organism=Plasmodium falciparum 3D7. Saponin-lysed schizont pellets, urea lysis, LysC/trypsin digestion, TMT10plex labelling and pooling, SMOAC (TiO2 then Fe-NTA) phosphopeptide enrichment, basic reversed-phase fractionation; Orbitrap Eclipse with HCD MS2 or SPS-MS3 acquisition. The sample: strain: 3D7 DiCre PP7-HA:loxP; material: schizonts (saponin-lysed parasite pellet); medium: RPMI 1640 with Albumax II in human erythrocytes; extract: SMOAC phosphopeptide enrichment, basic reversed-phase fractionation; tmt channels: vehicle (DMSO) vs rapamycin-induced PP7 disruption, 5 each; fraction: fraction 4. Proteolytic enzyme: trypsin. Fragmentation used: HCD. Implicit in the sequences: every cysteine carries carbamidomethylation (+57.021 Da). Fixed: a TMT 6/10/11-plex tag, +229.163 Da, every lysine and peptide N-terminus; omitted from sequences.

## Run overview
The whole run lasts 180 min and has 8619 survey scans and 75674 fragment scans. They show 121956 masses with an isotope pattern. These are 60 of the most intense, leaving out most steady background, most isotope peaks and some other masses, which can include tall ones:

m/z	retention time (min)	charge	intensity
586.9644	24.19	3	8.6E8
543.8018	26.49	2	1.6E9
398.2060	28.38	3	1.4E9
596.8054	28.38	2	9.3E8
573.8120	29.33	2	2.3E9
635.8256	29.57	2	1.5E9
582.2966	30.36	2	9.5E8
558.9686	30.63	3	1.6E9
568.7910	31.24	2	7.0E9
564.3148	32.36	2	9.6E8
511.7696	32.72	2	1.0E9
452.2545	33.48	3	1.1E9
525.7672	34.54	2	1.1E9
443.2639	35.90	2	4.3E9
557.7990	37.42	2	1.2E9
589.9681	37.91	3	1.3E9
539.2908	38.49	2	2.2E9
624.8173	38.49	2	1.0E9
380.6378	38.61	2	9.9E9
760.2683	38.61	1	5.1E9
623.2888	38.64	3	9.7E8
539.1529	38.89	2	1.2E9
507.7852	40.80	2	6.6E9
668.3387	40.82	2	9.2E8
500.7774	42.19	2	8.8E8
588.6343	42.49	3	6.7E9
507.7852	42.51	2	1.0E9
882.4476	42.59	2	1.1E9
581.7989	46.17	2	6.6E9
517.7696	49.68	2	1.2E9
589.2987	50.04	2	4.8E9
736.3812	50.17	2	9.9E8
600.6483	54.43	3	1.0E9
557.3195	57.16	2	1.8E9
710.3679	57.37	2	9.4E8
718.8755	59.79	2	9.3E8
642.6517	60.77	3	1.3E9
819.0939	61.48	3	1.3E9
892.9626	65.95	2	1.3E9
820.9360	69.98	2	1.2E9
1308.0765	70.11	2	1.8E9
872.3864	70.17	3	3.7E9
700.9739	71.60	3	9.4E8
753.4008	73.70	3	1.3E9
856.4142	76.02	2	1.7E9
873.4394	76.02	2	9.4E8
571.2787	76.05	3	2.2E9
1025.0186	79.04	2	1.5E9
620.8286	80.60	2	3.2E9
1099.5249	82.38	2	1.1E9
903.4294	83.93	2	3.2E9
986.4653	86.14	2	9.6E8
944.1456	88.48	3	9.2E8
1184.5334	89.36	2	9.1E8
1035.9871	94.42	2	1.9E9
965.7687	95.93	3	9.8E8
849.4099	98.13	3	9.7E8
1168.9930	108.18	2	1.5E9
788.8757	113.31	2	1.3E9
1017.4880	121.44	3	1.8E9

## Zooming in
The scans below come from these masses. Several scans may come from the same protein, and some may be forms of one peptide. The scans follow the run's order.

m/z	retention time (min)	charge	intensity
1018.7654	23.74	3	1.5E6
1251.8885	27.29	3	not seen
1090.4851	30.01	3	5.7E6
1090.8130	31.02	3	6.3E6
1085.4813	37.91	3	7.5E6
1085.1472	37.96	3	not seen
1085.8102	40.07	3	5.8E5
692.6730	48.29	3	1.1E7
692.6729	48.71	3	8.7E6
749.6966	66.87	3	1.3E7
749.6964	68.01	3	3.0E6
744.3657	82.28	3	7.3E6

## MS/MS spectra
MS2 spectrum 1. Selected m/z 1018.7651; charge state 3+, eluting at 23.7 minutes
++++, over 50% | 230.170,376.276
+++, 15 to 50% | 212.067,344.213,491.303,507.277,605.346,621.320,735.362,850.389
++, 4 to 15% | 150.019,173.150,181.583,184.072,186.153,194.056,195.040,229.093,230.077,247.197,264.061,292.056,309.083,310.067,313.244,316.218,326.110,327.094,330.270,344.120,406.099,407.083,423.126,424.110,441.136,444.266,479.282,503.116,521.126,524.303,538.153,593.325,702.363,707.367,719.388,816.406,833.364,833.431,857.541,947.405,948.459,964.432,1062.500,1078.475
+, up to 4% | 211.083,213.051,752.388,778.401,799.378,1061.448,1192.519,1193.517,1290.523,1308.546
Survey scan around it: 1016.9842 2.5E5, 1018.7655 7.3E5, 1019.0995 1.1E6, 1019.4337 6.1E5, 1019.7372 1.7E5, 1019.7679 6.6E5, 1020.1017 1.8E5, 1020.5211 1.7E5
Peaks accounted for:
- 229.093: int. NN
- 230.077: int. ND
- 230.170: tag ion
- 316.218: a1
- 344.120: int. NND
- 344.213: b1
- 376.276: y1
- 479.282: a2
- 491.303: y2
- 507.277: b2
- 593.325: a3
- 605.346: y3
- 621.320: b3
- 702.363: y4-NH3
- 707.367: a4
- 719.388: y4
- 735.362: b4
- 816.406: y5-NH3
- 833.364: b5-NH3
- 833.431: y5
- 850.389: b5
- 947.405: b6-NH3
- 948.459: y6
- 964.432: b6
- 1061.448: b7-NH3
- 1062.500: y7
- 1078.475: b7
- 1192.519: b8
- 1193.517: b8 13C
- 1290.523: b9-NH3
Matches:
1) NYNNDNNNDNNDNNNNDNNNDK (99%)
Source protein: Uncharacterized protein (PF3D7_0704300, A0A143ZVW7)

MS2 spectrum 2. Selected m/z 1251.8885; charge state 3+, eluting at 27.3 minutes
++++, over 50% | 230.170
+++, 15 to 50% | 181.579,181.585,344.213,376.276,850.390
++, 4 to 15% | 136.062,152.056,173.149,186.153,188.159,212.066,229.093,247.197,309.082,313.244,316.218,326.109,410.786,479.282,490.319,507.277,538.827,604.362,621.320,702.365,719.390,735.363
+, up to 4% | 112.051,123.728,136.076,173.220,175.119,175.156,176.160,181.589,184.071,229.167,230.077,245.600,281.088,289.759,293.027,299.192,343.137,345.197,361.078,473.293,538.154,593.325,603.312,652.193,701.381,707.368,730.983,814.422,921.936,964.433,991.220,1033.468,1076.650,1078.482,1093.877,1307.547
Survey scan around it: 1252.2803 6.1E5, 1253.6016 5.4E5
Relative to scan 1, this peptide measures about 699.37 Da heavier. The peaks in common include that scan's b1, b2, b3, b4, b5, b6, b7 and y1.
Peaks accounted for:
- 136.076: imm. Y
- 230.170: tag ion
- 316.218: a1
- 343.137: int. NNN
- 344.213: b1
- 376.276: y1
- 473.293: y2-NH3
- 479.282: a2
- 490.319: y2
- 507.277: b2
- 593.325: a3
- 603.312: b3-H2O
- 604.362: y3
- 621.320: b3
- 701.381: y4-NH3
- 707.368: a4
- 735.363: b4
- 850.390: b5
- 964.433: b6
- 1078.482: b7
- 1307.547: b9
Matches:
1) NYNNDNNNDNNDNNNNDNNNDKNNNK (90%)
Source protein: Uncharacterized protein (PF3D7_0704300, A0A143ZVW7)

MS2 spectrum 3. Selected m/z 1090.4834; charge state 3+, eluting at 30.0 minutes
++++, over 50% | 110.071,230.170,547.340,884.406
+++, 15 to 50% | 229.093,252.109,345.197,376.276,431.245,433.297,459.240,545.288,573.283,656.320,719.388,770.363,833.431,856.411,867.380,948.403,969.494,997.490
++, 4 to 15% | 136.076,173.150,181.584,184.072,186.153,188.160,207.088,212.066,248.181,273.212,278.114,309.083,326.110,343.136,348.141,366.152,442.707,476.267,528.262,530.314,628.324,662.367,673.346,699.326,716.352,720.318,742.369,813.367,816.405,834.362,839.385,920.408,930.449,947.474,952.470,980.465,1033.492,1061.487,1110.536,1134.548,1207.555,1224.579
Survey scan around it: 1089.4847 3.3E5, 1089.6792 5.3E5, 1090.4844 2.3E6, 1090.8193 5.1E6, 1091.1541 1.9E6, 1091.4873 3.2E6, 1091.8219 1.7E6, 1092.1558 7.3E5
Peaks accounted for:
- 110.071: imm. H
- 136.076: imm. Y
- 229.093: int. NN
- 230.170: tag ion
- 252.109: int. HN
- 278.114: int. NY
- 343.136: int. NNN
- 345.197: b1
- 366.152: int. HNN
- 376.276: y1
- 431.245: a2
- 433.297: y2
- 459.240: b2
- 530.314: y3-NH3
- 545.288: a3
- 547.340: y3
- 573.283: b3
- 656.320: b4-CH4SO
- 662.367: y4
- 719.388: y5
- 720.318: b4
- 770.363: b5-CH4SO
- 816.405: y6-NH3
- 833.431: y6
- 834.362: b5
- 884.406: b6-CH4SO
- 920.408: a6
- 930.449: y7-NH3
- 947.474: y7
- 948.403: b6
- 997.490: b7-CH4SO
- 1033.492: a7
- 1061.487: b7
- 1110.536: y8
- 1134.548: b8-CH4SO
- 1207.555: y9-NH3
- 1224.579: y9
Matches:
1) DNNM[Oxidation]NNIHNNNNNNYNYNNGDNGK (99%)
Source protein: Uncharacterized protein (PF3D7_0704300, A0A143ZVW7)

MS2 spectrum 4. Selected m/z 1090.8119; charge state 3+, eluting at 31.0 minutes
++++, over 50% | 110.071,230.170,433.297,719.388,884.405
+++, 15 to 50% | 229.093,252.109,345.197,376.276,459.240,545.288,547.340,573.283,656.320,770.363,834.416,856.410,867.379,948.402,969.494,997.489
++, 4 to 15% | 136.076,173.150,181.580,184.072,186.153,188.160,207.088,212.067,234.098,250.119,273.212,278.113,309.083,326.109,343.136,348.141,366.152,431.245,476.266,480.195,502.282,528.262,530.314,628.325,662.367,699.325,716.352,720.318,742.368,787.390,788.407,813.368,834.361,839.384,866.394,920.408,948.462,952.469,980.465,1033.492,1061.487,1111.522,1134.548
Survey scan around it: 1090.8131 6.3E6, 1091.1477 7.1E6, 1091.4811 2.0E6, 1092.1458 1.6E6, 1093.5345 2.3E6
Relative to scan 3, this peptide measures about 0.99 Da heavier. Shared peaks include that scan's b5, b6, b7, y1, y2, y3, y4 and y5. Moved by the same mass: that scan's y6 to 834.416, y7 to 948.462, y8 to 1111.522.
Peaks accounted for:
- 110.071: imm. H
- 136.076: imm. Y
- 229.093: int. NN
- 230.170: tag ion
- 250.119: int. NY-CO
- 252.109: int. HN
- 278.113: int. NY
- 343.136: int. NNN
- 345.197: b1
- 366.152: int. HNN
- 376.276: y1
- 431.245: a2
- 433.297: y2
- 459.240: b2
- 480.195: int. HNNN
- 530.314: y3-NH3
- 545.288: a3
- 547.340: y3
- 573.283: b3
- 656.320: b4-CH4SO
- 662.367: y4
- 719.388: y5
- 720.318: b4
- 770.363: b5-CH4SO
- 834.361: b5
- 834.416: y6
- 884.405: b6-CH4SO
- 920.408: a6
- 948.402: b6
- 948.462: y7
- 997.489: b7-CH4SO
- 1033.492: a7
- 1061.487: b7
- 1111.522: y8
- 1134.548: b8-CH4SO
Matches:
1) DNNM[Oxidation]NNIHNNNNNNYNYNN[Deamidated]GDNGK (99%)
Source protein: Uncharacterized protein (PF3D7_0704300, A0A143ZVW7)

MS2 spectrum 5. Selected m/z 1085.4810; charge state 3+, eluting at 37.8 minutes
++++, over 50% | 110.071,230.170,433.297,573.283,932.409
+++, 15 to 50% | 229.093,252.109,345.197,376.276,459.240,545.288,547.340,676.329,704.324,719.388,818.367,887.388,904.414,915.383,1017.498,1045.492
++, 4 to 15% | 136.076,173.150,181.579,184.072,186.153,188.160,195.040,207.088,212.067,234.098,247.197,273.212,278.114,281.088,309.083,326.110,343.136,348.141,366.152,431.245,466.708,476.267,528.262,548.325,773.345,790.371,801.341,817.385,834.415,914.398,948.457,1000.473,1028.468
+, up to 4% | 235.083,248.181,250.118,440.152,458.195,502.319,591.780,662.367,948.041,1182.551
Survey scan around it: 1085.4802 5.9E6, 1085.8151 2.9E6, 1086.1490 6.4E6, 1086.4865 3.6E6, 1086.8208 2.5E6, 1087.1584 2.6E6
Relative to scan 4, this peptide measures about 15.99 Da lighter. Recurring here: scan 4's b3, y1, y2, y3, y4, y5, y6 and y7. Moved by the same mass: scan 4's b4 to 704.324, b5 to 818.367, b6 to 932.409, b7 to 1045.492.
Peaks accounted for:
- 110.071: imm. H
- 136.076: imm. Y
- 229.093: int. NN
- 230.170: tag ion
- 250.118: int. NY-CO
- 252.109: int. HN
- 278.114: int. NY
- 343.136: int. NNN
- 345.197: b1
- 366.152: int. HNN
- 376.276: y1
- 431.245: a2
- 433.297: y2
- 459.240: b2
- 545.288: a3
- 547.340: y3
- 573.283: b3
- 591.780: b8++
- 662.367: y4
- 676.329: a4
- 704.324: b4
- 719.388: y5
- 790.371: a5
- 801.341: b5-NH3
- 817.385: y6-NH3
- 818.367: b5
- 834.415: y6
- 904.414: a6
- 914.398: b6-H2O
- 915.383: b6-NH3
- 932.409: b6
- 948.457: y7
- 1017.498: a7
- 1028.468: b7-NH3
- 1045.492: b7
- 1182.551: b8
Matches:
1) DNNMNNIHNNNNNNYNYNN[Deamidated]GDNGK (99%)
Source protein: Uncharacterized protein (PF3D7_0704300, A0A143ZVW7)

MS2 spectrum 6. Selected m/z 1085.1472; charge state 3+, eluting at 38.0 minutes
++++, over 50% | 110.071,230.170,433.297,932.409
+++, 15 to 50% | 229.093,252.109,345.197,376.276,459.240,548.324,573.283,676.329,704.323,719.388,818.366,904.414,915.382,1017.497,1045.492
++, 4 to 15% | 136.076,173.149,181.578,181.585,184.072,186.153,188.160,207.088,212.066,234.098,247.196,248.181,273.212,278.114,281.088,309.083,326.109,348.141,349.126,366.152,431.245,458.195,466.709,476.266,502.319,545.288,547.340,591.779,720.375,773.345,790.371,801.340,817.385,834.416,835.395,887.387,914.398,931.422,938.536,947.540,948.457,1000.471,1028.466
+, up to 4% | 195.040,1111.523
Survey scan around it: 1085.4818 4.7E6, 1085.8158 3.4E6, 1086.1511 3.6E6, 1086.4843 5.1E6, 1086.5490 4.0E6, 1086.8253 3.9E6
Relative to scan 5, the neutral mass is about 1.00 Da lighter. Shared peaks include scan 5's b5, b6, b7, b8++, y1, y2, y3 and y5.
Peaks accounted for:
- 110.071: imm. H
- 136.076: imm. Y
- 229.093: int. NN
- 230.170: tag ion
- 252.109: int. HN
- 278.114: int. NY
- 345.197: b1
- 366.152: int. HNN
- 376.276: y1
- 431.245: a2
- 433.297: y2
- 459.240: b2
- 545.288: a3
- 547.340: y3
- 573.283: b3
- 591.779: b8++
- 676.329: a4
- 704.323: b4
- 719.388: y5
- 790.371: a5
- 801.340: b5-NH3
- 818.366: b5
- 904.414: a6
- 914.398: b6-H2O
- 915.382: b6-NH3
- 932.409: b6
- 1017.497: a7
- 1028.466: b7-NH3
- 1045.492: b7
Matches:
1) DNNMNNIHNNNNNNYNYNNGDNGK (90%)
Source protein: Uncharacterized protein (PF3D7_0704300, A0A143ZVW7)

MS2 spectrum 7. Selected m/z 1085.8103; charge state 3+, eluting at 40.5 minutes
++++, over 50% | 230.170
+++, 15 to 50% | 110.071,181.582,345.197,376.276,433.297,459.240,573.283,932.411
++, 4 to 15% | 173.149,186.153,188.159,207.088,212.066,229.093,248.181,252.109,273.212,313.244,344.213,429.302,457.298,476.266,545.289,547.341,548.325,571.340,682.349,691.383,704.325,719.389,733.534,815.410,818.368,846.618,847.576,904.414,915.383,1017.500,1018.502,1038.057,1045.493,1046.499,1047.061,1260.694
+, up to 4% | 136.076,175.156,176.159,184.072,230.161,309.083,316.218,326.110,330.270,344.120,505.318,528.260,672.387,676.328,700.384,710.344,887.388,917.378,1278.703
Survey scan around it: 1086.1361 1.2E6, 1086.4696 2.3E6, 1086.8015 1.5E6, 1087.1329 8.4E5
Peaks accounted for:
- 110.071: imm. H
- 136.076: imm. Y
- 230.170: tag ion
- 344.120: int. GDNG
- 345.197: b1
- 376.276: y1
- 433.297: y2
- 459.240: b2
- 545.289: a3
- 547.341: y3
- 573.283: b3
- 676.328: a4
- 704.325: b4
- 719.389: y5
- 818.368: b5
- 904.414: a6
- 915.383: b6-NH3
- 932.411: b6
- 1017.500: a7
- 1018.502: a7 13C
- 1045.493: b7
- 1046.499: b7 13C
Matches:
1) DNNMNNIHNNNNNNYNYNN[Deamidated]GDNGK picked at isotope +1 (35%)
2) DNNMNNIHN[Deamidated]NNNNNYNYNNGDNGK picked at isotope +1 (10%)
3) DNNMNNIHNN[Deamidated]NNNNYNYNNGDNGK picked at isotope +1 (5%)
4) DNNMNNIHNNN[Deamidated]NNNYNYNNGDNGK picked at isotope +1 (5%)
Source protein: Uncharacterized protein (PF3D7_0704300, A0A143ZVW7), if the peptide is right

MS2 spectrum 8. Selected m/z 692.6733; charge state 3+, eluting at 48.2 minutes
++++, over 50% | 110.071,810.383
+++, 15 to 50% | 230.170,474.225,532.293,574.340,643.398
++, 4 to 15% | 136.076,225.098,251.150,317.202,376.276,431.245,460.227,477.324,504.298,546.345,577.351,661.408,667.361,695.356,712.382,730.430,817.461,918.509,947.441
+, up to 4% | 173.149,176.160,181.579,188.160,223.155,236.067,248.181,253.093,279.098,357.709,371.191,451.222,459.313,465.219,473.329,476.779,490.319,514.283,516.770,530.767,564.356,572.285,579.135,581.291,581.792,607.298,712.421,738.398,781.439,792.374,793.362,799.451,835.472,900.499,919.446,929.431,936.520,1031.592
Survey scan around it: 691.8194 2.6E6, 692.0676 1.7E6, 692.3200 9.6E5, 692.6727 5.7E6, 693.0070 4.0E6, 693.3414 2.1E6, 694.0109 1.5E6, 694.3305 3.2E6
Peaks accounted for:
- 110.071: imm. H
- 136.076: imm. Y
- 223.155: int. HL-CO
- 225.098: int. DH-CO
- 230.170: tag ion
- 251.150: int. HL
- 253.093: int. DH
- 279.098: int. YD
- 317.202: b1
- 376.276: y1
- 431.245: b2
- 459.313: y2-H2O
- 465.219: b6-H2O++
- 474.225: b6++
- 477.324: y2
- 504.298: a3
- 514.283: b3-H2O
- 530.767: b7++
- 532.293: b3
- 546.345: y3-H2O
- 564.356: y3
- 572.285: b8-H2O++
- 581.291: b8++
- 581.792: b8++ 13C
- 643.398: y4-H2O
- 661.408: y4
- 667.361: a4
- 695.356: b4
- 730.430: y5-H3PO4
- 792.374: b5-H2O
- 793.362: b5-NH3
- 810.383: b5
- 817.461: y6-H3PO4
- 918.509: y7-H3PO4
- 919.446: a6
- 929.431: b6-H2O
- 947.441: b6
- 1031.592: y8-H3PO4
Matches:
1) SNTYDHLTSS[Phospho]PSTK (80%)
2) SNTYDHLT[Phospho]SSPSTK (10%)
3) SNTYDHLTSSPS[Phospho]TK (5%)
4) SNTYDHLTS[Phospho]SPSTK (5%)
Source protein: Uncharacterized protein (PF3D7_0704300, A0A143ZVW7)

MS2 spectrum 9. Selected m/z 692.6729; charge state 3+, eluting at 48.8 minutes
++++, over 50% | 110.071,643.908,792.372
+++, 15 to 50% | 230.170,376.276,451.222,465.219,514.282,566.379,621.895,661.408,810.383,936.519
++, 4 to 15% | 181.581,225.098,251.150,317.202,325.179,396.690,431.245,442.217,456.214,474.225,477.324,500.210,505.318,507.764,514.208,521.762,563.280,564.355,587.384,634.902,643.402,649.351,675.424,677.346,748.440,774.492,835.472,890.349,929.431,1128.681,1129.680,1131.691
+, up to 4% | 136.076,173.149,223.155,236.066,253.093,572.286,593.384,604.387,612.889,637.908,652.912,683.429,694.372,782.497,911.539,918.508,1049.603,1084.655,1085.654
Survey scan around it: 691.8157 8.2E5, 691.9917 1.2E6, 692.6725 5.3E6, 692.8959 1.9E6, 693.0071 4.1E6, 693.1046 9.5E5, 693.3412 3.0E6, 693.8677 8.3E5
Peaks accounted for:
- 110.071: imm. H
- 136.076: imm. Y
- 223.155: int. HL-CO
- 225.098: int. DH-CO
- 230.170: tag ion
- 251.150: int. HL
- 253.093: int. DH
- 317.202: b1
- 376.276: y1
- 431.245: b2
- 465.219: b6-H3PO4++
- 477.324: y2
- 514.208: b6++
- 514.282: b3-H3PO4
- 521.762: b7-H3PO4++
- 564.355: y3
- 572.286: b8-H3PO4++
- 643.402: y4-H2O
- 661.408: y4
- 677.346: b4-H3PO4
- 748.440: y5
- 792.372: b5-H3PO4
- 835.472: y6
- 890.349: b5
- 918.508: y7-H2O
- 929.431: b6-H3PO4
- 936.519: y7
- 1049.603: y8
Matches:
1) SNT[Phospho]YDHLTSSPSTK (99%)
Source protein: Uncharacterized protein (PF3D7_0704300, A0A143ZVW7)

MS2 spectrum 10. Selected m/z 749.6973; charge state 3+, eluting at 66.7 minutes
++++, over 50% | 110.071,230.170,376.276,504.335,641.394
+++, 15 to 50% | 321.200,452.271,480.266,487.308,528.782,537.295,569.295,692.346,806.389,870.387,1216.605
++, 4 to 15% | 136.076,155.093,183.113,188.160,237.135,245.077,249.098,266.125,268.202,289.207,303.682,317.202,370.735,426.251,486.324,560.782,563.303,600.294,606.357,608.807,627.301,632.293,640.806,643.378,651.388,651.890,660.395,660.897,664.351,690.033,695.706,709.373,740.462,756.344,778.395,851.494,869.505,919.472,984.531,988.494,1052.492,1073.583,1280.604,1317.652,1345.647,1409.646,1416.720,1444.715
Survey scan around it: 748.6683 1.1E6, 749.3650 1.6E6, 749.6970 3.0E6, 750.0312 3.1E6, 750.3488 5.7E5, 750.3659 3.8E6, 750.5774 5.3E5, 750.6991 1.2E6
Peaks accounted for:
- 110.071: imm. H
- 136.076: imm. Y
- 230.170: tag ion
- 237.135: int. VH
- 245.077: int. DE
- 266.125: int. HQ
- 289.207: a1
- 317.202: b1
- 321.200: y3++
- 370.735: y4++
- 376.276: y1
- 426.251: y5-H2O++
- 452.271: a2
- 480.266: b2
- 486.324: y2-H2O
- 487.308: y2-NH3
- 504.335: y2
- 563.303: b3-CH4SO
- 627.301: b3
- 641.394: y3
- 692.346: b4-CH4SO
- 740.462: y4
- 756.344: b4
- 806.389: b5-CH4SO
- 851.494: y5-H2O
- 869.505: y5
- 870.387: b5
- 919.472: b6-CH4SO
- 984.531: y6
- 1052.492: b7-H3PO4
- 1280.604: b9-H3PO4
- 1409.646: b10-H3PO4
Matches:
1) SYM[Oxidation]ENIS[Phospho]IDEVHQK (99%)
Source protein: Uncharacterized protein (PF3D7_0704300, A0A143ZVW7)

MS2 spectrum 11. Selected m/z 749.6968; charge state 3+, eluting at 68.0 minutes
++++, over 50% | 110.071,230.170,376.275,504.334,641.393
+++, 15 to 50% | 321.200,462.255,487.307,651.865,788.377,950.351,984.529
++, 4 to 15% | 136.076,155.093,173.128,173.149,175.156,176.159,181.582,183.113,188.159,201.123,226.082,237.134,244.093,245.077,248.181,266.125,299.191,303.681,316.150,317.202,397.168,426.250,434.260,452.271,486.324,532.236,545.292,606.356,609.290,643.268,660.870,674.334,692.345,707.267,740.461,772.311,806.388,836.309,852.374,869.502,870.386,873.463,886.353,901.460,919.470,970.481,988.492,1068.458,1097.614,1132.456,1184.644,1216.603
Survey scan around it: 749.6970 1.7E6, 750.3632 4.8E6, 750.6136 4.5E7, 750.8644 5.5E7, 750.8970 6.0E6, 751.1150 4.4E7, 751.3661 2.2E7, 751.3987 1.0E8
Same precursor as scan 10. A modification may sit on another residue here, which would move the fragments between the two sites. The peaks in common include that scan's y1, y2, y3, y3++, y4, y5 and y6.
Peaks accounted for:
- 110.071: imm. H
- 136.076: imm. Y
- 173.128: int. IS-CO
- 183.113: int. IS-H2O
- 201.123: int. IS
- 226.082: int. EN-H2O
- 230.170: tag ion
- 237.134: int. VH
- 244.093: int. EN
- 245.077: int. DE
- 266.125: int. HQ
- 316.150: int. SID
- 321.200: y3++
- 376.275: y1
- 397.168: b1
- 426.250: y5-H2O++
- 462.255: b2-H3PO4
- 486.324: y2-H2O
- 487.307: y2-NH3
- 504.334: y2
- 532.236: a2
- 609.290: b3-H3PO4
- 641.393: y3
- 643.268: b3-CH4SO
- 707.267: b3
- 740.461: y4
- 772.311: b4-CH4SO
- 836.309: b4
- 852.374: b5-H3PO4
- 869.502: y5
- 886.353: b5-CH4SO
- 950.351: b5
- 984.529: y6
- 1097.614: y7
- 1132.456: b7-H2O
- 1184.644: y8
Matches:
1) S[Phospho]YM[Oxidation]ENISIDEVHQK (99%)
Source protein: Uncharacterized protein (PF3D7_0704300, A0A143ZVW7)

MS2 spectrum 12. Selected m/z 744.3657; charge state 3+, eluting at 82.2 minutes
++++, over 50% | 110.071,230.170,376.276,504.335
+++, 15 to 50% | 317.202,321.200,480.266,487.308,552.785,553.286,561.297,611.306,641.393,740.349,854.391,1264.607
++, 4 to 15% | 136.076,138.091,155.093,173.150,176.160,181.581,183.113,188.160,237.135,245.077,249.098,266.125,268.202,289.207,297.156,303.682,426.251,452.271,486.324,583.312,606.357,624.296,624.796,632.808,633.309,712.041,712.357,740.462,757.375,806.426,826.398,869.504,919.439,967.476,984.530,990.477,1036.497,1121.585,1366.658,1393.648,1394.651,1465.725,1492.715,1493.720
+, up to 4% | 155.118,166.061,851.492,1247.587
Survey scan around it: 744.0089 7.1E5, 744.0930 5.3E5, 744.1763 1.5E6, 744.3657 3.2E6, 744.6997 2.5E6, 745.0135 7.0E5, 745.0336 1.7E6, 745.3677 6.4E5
Against scan 11, the neutral mass is about 15.99 Da lighter. Shared peaks include scan 11's y1, y2, y3, y3++, y4, y5 and y6.
Peaks accounted for:
- 110.071: imm. H
- 136.076: imm. Y
- 230.170: tag ion
- 237.135: int. VH
- 245.077: int. DE
- 266.125: int. HQ
- 289.207: a1
- 317.202: b1
- 321.200: y3++
- 376.276: y1
- 426.251: y5-H2O++
- 452.271: a2
- 480.266: b2
- 486.324: y2-H2O
- 487.308: y2-NH3
- 504.335: y2
- 583.312: a3
- 611.306: b3
- 624.296: y8-NH3++
- 624.796: y8-NH3++ 13C
- 632.808: y8++
- 633.309: y8++ 13C
- 641.393: y3
- 712.357: a4
- 740.349: b4
- 740.462: y4
- 826.398: a5
- 851.492: y5-H2O
- 854.391: b5
- 869.504: y5
- 967.476: b6
- 984.530: y6
- 1036.497: b7-H3PO4
- 1247.587: y8-NH3
- 1264.607: y8
- 1393.648: b10-H3PO4
- 1394.651: b10-H3PO4 13C
- 1492.715: b11-H3PO4
- 1493.720: b11-H3PO4 13C
Matches:
1) SYMENIS[Phospho]IDEVHQK (99%)
Source protein: Uncharacterized protein (PF3D7_0704300, A0A143ZVW7)

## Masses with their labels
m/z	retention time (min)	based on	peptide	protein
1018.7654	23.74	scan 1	NYNNDNNNDNNDNNNNDNNNDK	Uncharacterized protein (A0A143ZVW7)
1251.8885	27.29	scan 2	NYNNDNNNDNNDNNNNDNNNDKNNNK	Uncharacterized protein (A0A143ZVW7)
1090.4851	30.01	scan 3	DNNM[Oxidation]NNIHNNNNNNYNYNNGDNGK	Uncharacterized protein (A0A143ZVW7)
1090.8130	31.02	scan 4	DNNM[Oxidation]NNIHNNNNNNYNYNN[Deamidated]GDNGK	Uncharacterized protein (A0A143ZVW7)
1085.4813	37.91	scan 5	DNNMNNIHNNNNNNYNYNN[Deamidated]GDNGK	Uncharacterized protein (A0A143ZVW7)
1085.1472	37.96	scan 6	DNNMNNIHNNNNNNYNYNNGDNGK	Uncharacterized protein (A0A143ZVW7)
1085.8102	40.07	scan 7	DNNMNNIHNNNNNNYNYNN[Deamidated]GDNGK picked at isotope +1 (only a guess)	Uncharacterized protein (A0A143ZVW7), if the peptide is right
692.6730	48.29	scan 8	SNTYDHLTSS[Phospho]PSTK (site uncertain)	Uncharacterized protein (A0A143ZVW7)
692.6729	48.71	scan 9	SNT[Phospho]YDHLTSSPSTK	Uncharacterized protein (A0A143ZVW7)
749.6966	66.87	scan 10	SYM[Oxidation]ENIS[Phospho]IDEVHQK	Uncharacterized protein (A0A143ZVW7)
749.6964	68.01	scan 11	S[Phospho]YM[Oxidation]ENISIDEVHQK	Uncharacterized protein (A0A143ZVW7)
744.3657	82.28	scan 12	SYMENIS[Phospho]IDEVHQK	Uncharacterized protein (A0A143ZVW7)

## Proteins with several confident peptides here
- Scans 1, 2, 3, 4, 5, 6, 8, 9, 10, 11 and 12: 5 peptides of Uncharacterized protein (PF3D7_0704300, A0A143ZVW7). These scans cover residues 825-864, 925-938 and 1039-1062 of its 1852 residues. Scan 7 may belong here too.